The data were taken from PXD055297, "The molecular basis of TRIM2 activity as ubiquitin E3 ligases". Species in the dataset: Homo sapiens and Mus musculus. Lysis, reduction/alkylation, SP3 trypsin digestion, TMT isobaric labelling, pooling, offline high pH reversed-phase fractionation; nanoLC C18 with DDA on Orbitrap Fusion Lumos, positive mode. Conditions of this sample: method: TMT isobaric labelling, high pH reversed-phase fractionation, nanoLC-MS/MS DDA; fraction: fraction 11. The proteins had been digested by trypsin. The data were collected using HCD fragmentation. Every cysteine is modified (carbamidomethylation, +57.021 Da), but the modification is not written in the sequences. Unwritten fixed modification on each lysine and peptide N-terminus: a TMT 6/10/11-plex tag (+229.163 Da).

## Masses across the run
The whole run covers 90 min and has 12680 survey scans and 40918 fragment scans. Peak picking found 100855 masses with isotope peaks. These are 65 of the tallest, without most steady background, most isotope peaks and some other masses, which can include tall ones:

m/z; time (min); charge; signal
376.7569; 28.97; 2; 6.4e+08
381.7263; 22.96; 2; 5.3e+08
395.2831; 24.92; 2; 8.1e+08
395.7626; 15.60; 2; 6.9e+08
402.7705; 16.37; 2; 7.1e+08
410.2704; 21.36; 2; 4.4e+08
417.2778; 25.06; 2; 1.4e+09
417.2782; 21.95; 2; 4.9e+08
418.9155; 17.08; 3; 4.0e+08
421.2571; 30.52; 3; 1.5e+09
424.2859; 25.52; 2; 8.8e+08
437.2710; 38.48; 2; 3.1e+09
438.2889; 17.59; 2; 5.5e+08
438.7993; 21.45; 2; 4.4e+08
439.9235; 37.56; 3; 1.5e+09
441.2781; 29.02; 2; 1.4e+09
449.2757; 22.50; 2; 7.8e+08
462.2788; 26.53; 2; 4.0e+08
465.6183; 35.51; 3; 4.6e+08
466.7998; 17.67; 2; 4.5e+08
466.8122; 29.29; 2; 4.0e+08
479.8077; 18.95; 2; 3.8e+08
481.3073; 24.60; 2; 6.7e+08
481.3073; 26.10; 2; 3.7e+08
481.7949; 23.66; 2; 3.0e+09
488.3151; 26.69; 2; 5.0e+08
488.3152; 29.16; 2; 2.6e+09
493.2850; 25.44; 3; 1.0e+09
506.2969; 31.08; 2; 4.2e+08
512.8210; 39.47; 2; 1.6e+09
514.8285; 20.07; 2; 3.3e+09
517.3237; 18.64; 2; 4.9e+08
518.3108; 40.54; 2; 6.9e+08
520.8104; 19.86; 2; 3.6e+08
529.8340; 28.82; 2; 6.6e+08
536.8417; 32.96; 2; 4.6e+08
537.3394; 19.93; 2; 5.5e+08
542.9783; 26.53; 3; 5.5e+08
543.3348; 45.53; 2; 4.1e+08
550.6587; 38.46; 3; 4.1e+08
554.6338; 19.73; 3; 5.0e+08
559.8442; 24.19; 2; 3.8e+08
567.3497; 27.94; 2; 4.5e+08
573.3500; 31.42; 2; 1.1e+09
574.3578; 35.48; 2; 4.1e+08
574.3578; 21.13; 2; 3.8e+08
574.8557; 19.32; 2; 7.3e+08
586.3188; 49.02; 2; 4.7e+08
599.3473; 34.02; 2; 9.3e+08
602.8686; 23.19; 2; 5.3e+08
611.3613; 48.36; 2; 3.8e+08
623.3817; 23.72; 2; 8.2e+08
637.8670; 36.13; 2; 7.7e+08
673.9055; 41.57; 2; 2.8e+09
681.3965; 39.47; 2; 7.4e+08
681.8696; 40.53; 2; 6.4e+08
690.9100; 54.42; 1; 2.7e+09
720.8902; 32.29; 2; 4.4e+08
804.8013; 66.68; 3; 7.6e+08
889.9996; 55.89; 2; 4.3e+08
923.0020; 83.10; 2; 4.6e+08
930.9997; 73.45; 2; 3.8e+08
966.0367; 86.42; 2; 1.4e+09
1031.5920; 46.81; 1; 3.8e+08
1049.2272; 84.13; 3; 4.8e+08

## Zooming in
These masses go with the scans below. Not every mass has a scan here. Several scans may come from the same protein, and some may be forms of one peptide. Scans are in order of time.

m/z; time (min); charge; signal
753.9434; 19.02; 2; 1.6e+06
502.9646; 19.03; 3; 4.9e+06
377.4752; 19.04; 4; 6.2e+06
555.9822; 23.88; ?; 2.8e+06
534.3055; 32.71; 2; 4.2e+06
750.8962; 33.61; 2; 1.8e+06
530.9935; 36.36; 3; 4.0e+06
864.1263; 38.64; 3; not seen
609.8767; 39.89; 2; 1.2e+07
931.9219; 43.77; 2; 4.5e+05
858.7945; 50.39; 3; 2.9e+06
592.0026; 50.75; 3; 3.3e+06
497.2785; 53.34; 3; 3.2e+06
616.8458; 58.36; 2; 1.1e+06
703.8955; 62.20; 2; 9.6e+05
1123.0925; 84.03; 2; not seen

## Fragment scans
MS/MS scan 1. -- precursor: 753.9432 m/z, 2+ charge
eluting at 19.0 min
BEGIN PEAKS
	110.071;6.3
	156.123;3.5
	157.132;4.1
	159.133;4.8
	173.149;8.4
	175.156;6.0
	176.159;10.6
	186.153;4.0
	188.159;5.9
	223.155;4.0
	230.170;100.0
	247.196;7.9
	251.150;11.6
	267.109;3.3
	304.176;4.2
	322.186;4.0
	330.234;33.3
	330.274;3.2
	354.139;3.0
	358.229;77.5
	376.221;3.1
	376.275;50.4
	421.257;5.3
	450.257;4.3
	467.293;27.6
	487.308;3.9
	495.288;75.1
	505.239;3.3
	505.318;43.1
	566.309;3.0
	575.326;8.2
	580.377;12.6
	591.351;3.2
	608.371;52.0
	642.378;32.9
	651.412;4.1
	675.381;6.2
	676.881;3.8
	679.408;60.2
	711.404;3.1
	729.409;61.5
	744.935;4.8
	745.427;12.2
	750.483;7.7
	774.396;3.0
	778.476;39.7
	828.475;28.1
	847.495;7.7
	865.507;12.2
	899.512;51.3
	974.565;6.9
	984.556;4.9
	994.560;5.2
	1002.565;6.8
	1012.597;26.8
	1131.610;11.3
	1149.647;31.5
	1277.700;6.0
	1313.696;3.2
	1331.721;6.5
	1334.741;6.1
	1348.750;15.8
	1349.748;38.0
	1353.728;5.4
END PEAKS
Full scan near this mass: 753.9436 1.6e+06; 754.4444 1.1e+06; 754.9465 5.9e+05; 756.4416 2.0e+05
Best hit: QHLAVSHEK, confident
From: E3 ubiquitin-protein ligase UBR4 (Ubr4, A2AN08)
Fragment ions:
230.17,whole tag
358.23,b1
495.29,b2
729.41,y4
679.41,b4
608.37,b3
899.51,y6
376.28,y1
505.32,y2
778.48,b5
330.23,a1
642.38,y3
1149.65,y8
828.48,y5
467.29,a2
1012.60,y7
580.38,a3
865.51,b6
745.43,p-NH3^2
251.15,int HL
1131.61,b8
847.50,b6-H2O
750.48,a5
1002.57,b7
110.07,immonium H
421.26,int HLAV
984.56,b7-H2O
744.94,p-H2O^2
450.26,y6^2
651.41,a4
322.19,int HLA
223.16,int HL-CO
487.31,y2-H2O
267.11,int HE
711.40,y4-H2O
354.14,int SHE
566.31,b8^2

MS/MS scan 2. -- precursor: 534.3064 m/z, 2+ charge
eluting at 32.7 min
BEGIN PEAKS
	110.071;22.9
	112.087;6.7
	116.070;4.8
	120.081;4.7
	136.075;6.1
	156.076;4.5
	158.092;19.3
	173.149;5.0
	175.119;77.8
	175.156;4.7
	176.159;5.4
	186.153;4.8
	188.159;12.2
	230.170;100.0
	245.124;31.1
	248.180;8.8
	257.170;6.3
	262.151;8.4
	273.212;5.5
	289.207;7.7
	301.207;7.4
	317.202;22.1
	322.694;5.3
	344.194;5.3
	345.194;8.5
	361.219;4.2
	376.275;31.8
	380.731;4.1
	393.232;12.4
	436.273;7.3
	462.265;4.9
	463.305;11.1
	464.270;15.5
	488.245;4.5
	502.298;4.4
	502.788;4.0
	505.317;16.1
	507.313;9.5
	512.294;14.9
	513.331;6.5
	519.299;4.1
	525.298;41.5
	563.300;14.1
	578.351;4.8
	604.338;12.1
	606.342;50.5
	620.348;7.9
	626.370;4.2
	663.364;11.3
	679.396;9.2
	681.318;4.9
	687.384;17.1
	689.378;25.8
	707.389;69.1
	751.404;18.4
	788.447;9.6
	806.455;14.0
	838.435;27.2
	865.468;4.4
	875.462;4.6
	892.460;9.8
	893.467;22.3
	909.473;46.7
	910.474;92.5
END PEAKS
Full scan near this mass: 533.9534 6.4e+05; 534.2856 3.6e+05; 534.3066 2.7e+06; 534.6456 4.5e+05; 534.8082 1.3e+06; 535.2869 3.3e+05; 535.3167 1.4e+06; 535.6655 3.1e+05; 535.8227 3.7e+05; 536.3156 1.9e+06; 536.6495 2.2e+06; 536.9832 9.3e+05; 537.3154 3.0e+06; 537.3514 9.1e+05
Best hit: SFAATVSR, confident
From: E3 ubiquitin-protein ligase UBR4 (Ubr4, A2AN08)
Fragment ions:
230.17,whole tag
175.12,y1
707.39,b5
606.34,b4
525.30,p-H2O^2
245.12,y2-NH3
689.38,b5-H2O
317.20,b1
158.09,y1-NH3
751.40,y7
464.27,b2
806.46,b6
604.34,y6
788.45,b6-H2O
507.31,a3
679.40,a5
262.15,y2
289.21,a1
436.27,a2
112.09,immonium R-NH3
344.19,y3-NH3
462.27,y4
578.35,a4
120.08,immonium F
361.22,y3

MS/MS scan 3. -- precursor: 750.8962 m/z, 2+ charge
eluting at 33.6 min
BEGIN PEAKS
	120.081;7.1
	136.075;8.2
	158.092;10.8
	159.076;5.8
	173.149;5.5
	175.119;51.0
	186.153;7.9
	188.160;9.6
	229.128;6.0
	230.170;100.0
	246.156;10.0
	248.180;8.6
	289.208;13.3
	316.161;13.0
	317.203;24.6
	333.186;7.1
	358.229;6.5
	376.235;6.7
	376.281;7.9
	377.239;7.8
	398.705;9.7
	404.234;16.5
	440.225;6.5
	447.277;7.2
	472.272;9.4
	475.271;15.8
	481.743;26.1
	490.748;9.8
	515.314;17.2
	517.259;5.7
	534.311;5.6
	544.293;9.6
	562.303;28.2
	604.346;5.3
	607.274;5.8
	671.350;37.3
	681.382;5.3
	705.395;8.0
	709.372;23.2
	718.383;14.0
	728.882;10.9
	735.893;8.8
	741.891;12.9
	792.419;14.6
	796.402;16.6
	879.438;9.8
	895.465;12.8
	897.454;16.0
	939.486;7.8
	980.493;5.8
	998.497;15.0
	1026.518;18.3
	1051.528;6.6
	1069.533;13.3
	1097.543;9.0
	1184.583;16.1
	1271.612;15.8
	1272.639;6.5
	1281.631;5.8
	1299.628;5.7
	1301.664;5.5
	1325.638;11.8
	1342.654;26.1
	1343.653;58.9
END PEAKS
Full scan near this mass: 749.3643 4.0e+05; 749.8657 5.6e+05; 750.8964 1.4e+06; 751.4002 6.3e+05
Best hit: SSASFSTTAVSAR, confident
From: Syntaxin-binding protein 1 (Stxbp1, O08599)
Fragment ions:
230.17,whole tag
175.12,y1
562.30,b4
317.20,b1
709.37,b5
1026.52,y10
796.40,b6
404.23,b2
1184.58,y12
897.45,b7
475.27,b3
998.50,b8
792.42,y8
289.21,a1
1069.53,b9
316.16,y3-NH3
741.89,p-H2O^2
158.09,y1-NH3
246.16,y2
879.44,b7-H2O
544.29,b4-H2O
1097.54,y11
705.40,y7
939.49,y9
447.28,a3
333.19,y3
120.08,immonium F
376.24,a2
1051.53,b9-H2O
229.13,y2-NH3
980.49,b8-H2O
159.08,int SA
534.31,a4
604.35,y6

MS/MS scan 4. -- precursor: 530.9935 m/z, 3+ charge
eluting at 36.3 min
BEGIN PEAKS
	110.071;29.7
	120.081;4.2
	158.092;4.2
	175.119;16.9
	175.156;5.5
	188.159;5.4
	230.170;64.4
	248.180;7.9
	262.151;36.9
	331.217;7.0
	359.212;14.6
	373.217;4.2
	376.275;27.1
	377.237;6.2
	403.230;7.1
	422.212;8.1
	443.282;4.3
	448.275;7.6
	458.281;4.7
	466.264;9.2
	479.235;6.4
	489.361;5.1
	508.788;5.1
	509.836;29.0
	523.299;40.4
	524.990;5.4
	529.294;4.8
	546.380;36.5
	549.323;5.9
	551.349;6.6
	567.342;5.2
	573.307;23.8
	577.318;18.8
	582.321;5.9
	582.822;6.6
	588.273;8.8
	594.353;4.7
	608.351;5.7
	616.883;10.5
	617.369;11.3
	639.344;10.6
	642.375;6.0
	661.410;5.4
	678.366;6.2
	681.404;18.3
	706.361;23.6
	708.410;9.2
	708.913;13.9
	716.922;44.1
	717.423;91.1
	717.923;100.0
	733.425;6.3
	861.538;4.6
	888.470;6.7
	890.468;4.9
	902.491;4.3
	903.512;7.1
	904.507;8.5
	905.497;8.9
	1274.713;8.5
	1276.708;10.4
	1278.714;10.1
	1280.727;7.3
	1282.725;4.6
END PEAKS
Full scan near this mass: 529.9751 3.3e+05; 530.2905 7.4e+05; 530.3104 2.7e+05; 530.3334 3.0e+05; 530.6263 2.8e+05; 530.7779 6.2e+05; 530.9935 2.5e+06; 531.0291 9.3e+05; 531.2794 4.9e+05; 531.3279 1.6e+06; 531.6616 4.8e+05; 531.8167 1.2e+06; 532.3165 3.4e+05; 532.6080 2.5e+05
Best hit: EVDKDGLK, confident
From: E3 ubiquitin-protein ligase UBR4 (Ubr4, A2AN08)
Fragment ions:
230.17,whole tag
523.30,b5^2
546.38,y3
509.84,y5^2
376.28,y1
573.31,b3
359.21,b1
616.88,y7^2
331.22,a1
608.35,b7^2
661.41,y4
524.99,p-H2O^3
489.36,y2
458.28,b2

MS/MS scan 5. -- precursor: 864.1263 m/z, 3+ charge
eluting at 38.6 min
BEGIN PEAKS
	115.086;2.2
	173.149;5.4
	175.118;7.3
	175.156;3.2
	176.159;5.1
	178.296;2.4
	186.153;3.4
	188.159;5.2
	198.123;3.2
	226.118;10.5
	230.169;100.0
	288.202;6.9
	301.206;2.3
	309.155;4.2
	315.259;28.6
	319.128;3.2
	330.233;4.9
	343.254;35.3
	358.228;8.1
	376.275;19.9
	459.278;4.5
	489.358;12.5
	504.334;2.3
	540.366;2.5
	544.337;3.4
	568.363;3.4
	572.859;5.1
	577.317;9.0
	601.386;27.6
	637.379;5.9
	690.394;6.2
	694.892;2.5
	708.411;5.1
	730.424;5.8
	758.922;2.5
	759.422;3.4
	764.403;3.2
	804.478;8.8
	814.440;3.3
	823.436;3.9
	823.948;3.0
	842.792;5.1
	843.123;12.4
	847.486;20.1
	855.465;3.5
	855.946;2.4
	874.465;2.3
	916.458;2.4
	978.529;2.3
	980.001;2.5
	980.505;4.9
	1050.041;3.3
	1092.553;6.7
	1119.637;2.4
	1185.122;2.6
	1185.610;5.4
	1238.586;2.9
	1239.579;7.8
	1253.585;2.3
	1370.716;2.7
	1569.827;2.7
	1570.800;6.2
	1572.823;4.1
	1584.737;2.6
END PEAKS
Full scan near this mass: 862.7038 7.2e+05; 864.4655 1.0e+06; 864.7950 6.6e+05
Best hit: LPQM(+15.99)ETEGADEGKEPQK, confident
From: E3 ubiquitin-protein ligase UBR4 (Ubr4, A2AN08)
Fragment ions:
230.17,whole tag
343.25,b1
315.26,a1
601.39,y3
376.28,y1
843.12,p-CH4SO^3 M+1
637.38,y7^2
730.42,y4
572.86,y6^2
842.79,p-CH4SO^3
823.44,y11^2
568.36,b3
759.42,y10^2 M+1
814.44,y11-H2O^2
540.37,a3
758.92,y10^2
694.89,y8^2
504.33,y2

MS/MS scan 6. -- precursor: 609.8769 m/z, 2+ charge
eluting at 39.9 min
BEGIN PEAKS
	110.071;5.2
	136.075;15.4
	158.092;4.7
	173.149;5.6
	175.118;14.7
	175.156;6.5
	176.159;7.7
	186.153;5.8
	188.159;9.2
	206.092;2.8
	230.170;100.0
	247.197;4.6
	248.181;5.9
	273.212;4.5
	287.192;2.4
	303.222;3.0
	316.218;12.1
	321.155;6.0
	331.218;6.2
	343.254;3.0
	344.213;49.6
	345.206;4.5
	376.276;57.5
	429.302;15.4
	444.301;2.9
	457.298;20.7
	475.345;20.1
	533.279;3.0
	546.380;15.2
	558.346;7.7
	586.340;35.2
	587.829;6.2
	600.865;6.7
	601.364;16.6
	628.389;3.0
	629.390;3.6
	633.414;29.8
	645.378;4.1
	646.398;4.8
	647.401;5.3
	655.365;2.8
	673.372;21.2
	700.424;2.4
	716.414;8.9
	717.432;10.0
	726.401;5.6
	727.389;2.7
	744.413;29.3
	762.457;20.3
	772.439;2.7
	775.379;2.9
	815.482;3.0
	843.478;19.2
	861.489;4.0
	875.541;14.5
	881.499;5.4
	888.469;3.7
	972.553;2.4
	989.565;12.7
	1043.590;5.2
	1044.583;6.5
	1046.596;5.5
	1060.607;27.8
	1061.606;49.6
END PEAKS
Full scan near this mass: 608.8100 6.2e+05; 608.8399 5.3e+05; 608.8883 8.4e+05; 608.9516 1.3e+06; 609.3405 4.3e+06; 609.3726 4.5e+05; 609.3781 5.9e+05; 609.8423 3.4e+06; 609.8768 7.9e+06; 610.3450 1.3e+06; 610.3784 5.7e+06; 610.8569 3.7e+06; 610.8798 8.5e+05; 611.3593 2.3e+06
Best hit: NLESAVK, confident
From: Nck-associated protein 1 (Nckap1, P28660)
Fragment ions:
230.17,whole tag
376.28,y1
344.21,b1
586.34,b3
633.41,y4
744.41,b5
673.37,b4
457.30,b2
762.46,y5
475.35,y2
843.48,b6
601.36,p-NH3^2
429.30,a2
546.38,y3
875.54,y6
316.22,a1
716.41,a5
558.35,a3
726.40,b5-H2O
645.38,a4
815.48,a6
655.37,b4-H2O
727.39,b5-NH3

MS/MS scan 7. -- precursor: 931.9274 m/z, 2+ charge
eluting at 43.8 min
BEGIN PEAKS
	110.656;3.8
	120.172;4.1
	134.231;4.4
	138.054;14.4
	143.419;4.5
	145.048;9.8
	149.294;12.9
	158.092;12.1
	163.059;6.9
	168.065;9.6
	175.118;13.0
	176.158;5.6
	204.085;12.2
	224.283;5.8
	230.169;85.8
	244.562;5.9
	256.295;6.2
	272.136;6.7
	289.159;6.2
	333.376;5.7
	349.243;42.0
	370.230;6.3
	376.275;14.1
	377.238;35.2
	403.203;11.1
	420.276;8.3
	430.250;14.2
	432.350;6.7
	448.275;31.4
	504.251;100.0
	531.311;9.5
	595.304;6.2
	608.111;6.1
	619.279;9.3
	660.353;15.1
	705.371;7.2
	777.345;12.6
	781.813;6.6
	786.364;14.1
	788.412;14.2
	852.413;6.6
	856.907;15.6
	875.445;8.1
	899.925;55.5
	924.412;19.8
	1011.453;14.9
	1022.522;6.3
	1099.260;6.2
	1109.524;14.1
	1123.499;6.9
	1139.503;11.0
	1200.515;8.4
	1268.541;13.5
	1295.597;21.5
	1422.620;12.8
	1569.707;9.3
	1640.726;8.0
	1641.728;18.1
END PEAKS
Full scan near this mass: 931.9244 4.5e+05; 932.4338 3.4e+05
Best hit: FAM(+15.99)EQSFSADTGGGGR, confident
From: E3 ubiquitin-protein ligase UBR4 (Ubr4, A2AN08)
Fragment ions:
504.25,y6
230.17,whole tag
899.93,p-CH4SO^2
349.24,a1
377.24,b1
448.28,b2
1295.60,b10-CH4SO
924.41,y10
660.35,b4-CH4SO
1011.45,y11
788.41,b5-CH4SO
1268.54,y13
175.12,y1
1422.62,y15-CH4SO
777.35,y9
158.09,y1-NH3
403.20,y5
1139.50,y12
531.31,b3-CH4SO
619.28,y7
420.28,a2
875.45,b6-CH4SO
272.14,y3-NH3
852.41,b5
289.16,y3
595.30,b3

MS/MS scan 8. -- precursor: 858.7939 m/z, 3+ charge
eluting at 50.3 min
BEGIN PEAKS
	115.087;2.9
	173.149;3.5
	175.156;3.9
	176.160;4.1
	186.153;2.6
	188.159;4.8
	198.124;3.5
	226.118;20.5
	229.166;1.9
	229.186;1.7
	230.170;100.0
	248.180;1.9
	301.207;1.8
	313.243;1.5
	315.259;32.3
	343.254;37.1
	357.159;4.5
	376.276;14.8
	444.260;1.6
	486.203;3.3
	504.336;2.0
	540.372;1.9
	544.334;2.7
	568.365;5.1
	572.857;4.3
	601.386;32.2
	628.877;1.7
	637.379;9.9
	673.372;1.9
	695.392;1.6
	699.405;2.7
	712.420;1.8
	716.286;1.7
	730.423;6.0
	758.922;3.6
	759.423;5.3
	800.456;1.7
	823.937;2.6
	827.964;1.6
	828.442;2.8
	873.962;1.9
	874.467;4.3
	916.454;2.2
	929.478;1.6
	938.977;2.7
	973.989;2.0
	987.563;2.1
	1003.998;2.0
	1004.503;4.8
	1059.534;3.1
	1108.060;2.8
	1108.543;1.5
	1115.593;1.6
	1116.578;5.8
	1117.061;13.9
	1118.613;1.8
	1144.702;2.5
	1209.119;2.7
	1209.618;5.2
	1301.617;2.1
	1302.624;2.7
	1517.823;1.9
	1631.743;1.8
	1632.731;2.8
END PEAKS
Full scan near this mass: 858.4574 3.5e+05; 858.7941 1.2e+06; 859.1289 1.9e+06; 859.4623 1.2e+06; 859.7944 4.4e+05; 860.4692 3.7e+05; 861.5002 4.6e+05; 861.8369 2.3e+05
Relative to scan 5, this peptide measures about 16.00 Da lighter. The peaks in common include that scan's b3, y1, y2, y3, y4, y6^2, y7^2 and y10^2.
Best hit: LPQMETEGADEGKEPQK, confident
From: E3 ubiquitin-protein ligase UBR4 (Ubr4, A2AN08)
Fragment ions:
230.17,whole tag
343.25,b1
315.26,a1
601.39,y3
226.12,int PQ
376.28,y1
637.38,y7^2
730.42,y4
1116.58,y16^2
759.42,y10^2 M+1
568.37,b3
357.16,int PQM
572.86,y6^2
758.92,y10^2
198.12,int PQ-CO
486.20,int PQME
1059.53,y15-NH3^2
1108.06,y16-NH3^2
828.44,b5
699.41,b4
1302.62,b10 M+1
1144.70,y6
1301.62,b10
504.34,y2
1004.00,y14^2
873.96,y12^2
673.37,int EGKE
540.37,a3
712.42,y4-H2O
716.29,int PQMETE
628.88,y7-NH3^2
800.46,a5
929.48,b6

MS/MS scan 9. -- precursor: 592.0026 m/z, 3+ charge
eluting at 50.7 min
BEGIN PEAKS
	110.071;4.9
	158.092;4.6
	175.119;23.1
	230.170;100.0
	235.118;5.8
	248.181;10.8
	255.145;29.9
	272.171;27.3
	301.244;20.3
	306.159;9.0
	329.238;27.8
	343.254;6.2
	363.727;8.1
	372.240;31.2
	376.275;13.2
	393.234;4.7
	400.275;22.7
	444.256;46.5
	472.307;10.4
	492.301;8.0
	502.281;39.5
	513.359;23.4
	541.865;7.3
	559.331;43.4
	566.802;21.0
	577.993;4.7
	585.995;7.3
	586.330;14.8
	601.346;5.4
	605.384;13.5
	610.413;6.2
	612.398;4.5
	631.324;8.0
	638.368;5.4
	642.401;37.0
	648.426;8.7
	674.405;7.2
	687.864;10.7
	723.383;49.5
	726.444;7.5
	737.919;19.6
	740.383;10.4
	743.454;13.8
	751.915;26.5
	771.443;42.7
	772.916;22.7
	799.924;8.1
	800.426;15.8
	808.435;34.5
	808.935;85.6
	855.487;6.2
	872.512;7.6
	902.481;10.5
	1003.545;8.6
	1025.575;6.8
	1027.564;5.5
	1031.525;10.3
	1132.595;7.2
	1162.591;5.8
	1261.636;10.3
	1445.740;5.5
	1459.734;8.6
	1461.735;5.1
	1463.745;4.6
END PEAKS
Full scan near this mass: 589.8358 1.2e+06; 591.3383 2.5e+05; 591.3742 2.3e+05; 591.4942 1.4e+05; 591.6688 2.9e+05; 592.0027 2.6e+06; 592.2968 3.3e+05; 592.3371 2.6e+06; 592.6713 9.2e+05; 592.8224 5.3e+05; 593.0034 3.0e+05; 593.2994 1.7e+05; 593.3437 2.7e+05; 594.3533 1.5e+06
Best hit: VALEEMENKPR, confident
From: E3 ubiquitin-protein ligase UBR4 (Ubr4, A2AN08)
Fragment ions:
230.17,whole tag
723.38,y10^2
771.44,b5
502.28,y6^2
642.40,b4
372.24,y4^2
255.15,y2-NH3
329.24,b1
272.17,y2
751.92,b9^2
513.36,b3
175.12,y1
400.28,b2
566.80,y7^2
301.24,a1
586.33,p-NH3^3
687.86,y9^2
902.48,b6
472.31,int NK
1261.64,y8
1031.53,b7
1003.55,y6
363.73,y4-NH3^2
631.32,y8^2
872.51,y5
726.44,y4-NH3
586.00,p-H2O^3
1132.60,y7
855.49,y5-NH3
601.35,int ENK
158.09,y1-NH3
612.40,y3-NH3

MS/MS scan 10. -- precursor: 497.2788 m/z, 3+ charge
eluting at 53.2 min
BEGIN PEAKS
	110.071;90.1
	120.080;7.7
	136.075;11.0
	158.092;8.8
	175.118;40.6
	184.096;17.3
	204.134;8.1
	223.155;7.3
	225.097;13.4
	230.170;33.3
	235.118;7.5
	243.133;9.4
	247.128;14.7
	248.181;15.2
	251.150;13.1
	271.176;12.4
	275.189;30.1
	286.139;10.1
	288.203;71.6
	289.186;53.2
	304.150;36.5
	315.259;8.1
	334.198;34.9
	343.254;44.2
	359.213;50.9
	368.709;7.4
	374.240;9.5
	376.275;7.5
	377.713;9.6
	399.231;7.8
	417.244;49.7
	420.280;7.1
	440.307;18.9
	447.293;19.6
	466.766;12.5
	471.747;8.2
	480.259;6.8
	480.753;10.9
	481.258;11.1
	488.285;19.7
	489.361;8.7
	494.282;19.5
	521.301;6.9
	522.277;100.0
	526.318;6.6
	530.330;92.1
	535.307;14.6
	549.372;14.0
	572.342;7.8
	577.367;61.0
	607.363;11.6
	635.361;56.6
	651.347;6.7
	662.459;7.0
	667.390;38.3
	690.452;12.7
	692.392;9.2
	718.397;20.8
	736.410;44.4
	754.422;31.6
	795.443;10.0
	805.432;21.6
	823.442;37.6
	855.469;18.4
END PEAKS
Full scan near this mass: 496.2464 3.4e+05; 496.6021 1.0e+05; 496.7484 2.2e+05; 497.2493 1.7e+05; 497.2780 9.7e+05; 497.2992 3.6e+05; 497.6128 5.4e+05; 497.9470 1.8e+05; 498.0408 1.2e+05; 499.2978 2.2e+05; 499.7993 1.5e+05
Best hit: EYLTSHLEIR, confident
From: Nck-associated protein 1 (Nckap1, P28660)
Fragment ions:
522.28,b2
530.33,y4
110.07,immonium H
288.20,y2
635.36,b3
359.21,b1
417.24,y3
736.41,b4
175.12,y1
667.39,y5
823.44,b5
334.20,y5^2
230.17,whole tag
754.42,y6
805.43,b5-H2O
718.40,b4-H2O
494.28,a2
855.47,y7
225.10,int SH
251.15,int HL
271.18,y2-NH3
607.36,a3
481.26,b6^2 M+1
136.08,immonium Y
480.75,b6^2
795.44,a5
377.71,y6^2
243.13,int LE
158.09,y1-NH3
471.75,b6-H2O^2
399.23,y3-H2O
368.71,y6-H2O^2
223.16,int HL-CO

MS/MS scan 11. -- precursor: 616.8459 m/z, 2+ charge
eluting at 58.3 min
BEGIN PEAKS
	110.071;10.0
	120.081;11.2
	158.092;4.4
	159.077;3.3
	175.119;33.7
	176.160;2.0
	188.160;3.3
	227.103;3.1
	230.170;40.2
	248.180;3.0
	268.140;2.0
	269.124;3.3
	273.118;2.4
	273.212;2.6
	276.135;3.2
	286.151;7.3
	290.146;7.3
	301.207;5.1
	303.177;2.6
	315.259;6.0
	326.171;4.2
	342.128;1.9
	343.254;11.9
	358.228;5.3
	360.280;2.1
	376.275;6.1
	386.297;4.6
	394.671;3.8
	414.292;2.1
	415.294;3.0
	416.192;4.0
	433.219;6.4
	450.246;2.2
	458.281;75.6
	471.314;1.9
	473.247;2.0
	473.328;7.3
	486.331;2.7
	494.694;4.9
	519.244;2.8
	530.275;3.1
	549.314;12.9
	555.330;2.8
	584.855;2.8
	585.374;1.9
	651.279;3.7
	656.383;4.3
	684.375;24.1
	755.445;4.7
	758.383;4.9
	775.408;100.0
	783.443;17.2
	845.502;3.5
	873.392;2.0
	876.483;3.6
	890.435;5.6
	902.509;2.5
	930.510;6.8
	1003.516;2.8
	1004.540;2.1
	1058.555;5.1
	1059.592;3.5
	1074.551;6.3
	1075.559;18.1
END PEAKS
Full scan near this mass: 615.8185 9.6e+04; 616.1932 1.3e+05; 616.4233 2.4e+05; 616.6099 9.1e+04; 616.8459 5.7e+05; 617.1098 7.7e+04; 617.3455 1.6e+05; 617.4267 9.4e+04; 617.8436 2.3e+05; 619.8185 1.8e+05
Best hit: LDPEVFQR, confident
From: E3 ubiquitin-protein ligase UBR4 (Ubr4, A2AN08)
Fragment ions:
775.41,y6
458.28,b2
230.17,whole tag
175.12,y1
684.38,b4
783.44,b5
549.31,y4
343.25,b1
120.08,immonium F
286.15,y2-NH3
930.51,b6
433.22,y3-NH3
315.26,a1
890.44,y7
758.38,y6-NH3
755.45,a5
158.09,y1-NH3
656.38,a4
326.17,int PEV
276.14,int FQ
227.10,int PE
555.33,b3
303.18,y2
450.25,y3
342.13,int DPE

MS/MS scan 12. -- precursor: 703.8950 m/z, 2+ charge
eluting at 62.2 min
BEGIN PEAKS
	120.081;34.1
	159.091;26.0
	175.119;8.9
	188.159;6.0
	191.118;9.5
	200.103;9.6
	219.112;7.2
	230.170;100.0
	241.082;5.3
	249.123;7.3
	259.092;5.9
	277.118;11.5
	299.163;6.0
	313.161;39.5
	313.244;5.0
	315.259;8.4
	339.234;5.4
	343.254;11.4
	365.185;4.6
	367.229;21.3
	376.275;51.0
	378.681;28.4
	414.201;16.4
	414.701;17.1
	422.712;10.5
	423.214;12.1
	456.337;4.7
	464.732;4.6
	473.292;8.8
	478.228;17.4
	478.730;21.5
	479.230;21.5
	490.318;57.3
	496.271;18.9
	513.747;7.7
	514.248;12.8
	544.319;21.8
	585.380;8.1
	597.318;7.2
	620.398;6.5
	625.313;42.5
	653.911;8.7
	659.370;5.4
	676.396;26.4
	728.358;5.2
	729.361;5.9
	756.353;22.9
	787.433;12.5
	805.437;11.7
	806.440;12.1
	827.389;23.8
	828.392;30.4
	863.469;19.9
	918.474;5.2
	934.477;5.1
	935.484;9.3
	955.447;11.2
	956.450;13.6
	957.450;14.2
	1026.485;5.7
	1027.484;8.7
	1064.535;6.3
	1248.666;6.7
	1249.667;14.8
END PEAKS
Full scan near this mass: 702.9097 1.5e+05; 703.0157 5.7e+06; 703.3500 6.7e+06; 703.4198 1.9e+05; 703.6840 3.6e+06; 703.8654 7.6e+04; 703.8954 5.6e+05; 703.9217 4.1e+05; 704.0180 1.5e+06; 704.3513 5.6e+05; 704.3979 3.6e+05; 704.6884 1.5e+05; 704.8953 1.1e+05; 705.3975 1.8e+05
Best hit: LLEYDLQQR, tentative
From: E3 ubiquitin-protein ligase UBR4 (Ubr4, A2AN08), if the peptide is right
Fragment ions:
230.17,whole tag
544.32,y4
863.47,b5
343.25,b1
175.12,y1
315.26,a1
585.38,b3
1064.54,y8
456.34,b2

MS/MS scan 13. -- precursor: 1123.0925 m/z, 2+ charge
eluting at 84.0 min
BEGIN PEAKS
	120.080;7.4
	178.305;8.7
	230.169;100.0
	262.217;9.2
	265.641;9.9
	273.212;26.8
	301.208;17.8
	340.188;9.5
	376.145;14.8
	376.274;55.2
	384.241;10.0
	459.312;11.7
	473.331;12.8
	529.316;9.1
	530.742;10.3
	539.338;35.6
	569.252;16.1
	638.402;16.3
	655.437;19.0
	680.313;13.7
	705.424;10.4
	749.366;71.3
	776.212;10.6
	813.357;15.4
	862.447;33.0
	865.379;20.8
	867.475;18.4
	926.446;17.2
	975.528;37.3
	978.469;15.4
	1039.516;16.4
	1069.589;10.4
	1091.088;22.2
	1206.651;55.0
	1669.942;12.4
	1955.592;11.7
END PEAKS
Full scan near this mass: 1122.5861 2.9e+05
Best hit: AM(+15.99)SYDLLPIENDVYK, confident
From: Syntaxin-binding protein 1 (Stxbp1, O08599)
Fragment ions:
230.17,whole tag
749.37,b5-CH4SO
376.27,y1
1206.65,y8
975.53,b7-CH4SO
539.34,y2
862.45,b6-CH4SO
273.21,a1
1091.09,p-CH4SO^2
867.48,y5
301.21,b1
926.45,b6
638.40,y3
569.25,int PIEND
813.36,b5
384.24,b2-CH4SO
340.19,int PIE

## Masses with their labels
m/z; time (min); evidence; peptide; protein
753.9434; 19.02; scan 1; QHLAVSHEK; Ubr4
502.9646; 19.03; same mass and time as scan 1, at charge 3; QHLAVSHEK; Ubr4
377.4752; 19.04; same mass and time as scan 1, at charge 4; QHLAVSHEK; Ubr4
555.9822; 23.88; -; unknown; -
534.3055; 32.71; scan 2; SFAATVSR; Ubr4
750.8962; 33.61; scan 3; SSASFSTTAVSAR; Stxbp1
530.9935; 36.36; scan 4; EVDKDGLK; Ubr4
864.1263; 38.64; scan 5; LPQM(+15.99)ETEGADEGKEPQK; Ubr4
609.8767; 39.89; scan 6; NLESAVK; Nckap1
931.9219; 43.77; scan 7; FAM(+15.99)EQSFSADTGGGGR; Ubr4
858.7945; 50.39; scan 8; LPQMETEGADEGKEPQK; Ubr4
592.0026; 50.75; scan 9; VALEEMENKPR; Ubr4
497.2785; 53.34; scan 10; EYLTSHLEIR; Nckap1
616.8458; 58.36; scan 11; LDPEVFQR; Ubr4
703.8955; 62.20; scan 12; LLEYDLQQR (uncertain); Ubr4, if the peptide is right
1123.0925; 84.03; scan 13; AM(+15.99)SYDLLPIENDVYK; Stxbp1

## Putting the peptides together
- Scans 1, 2, 4, 5, 7, 8, 9 and 11: 7 peptides of E3 ubiquitin-protein ligase UBR4 (Ubr4, A2AN08). These scans cover residues 692-699, 1908-1916, 2129-2136, 2563-2570, 2594-2610, 4859-4869 and 4965-4980 of its 5180 residues. Scan 12 may belong here too.
- Scans 3 and 13: 2 peptides of Syntaxin-binding protein 1 (Stxbp1, O08599). These scans cover residues 251-265 and 506-518 of its 594 residues.
- Scans 6 and 10: 2 peptides of Nck-associated protein 1 (Nckap1, P28660). These scans cover residues 52-58 and 706-715 of its 1128 residues.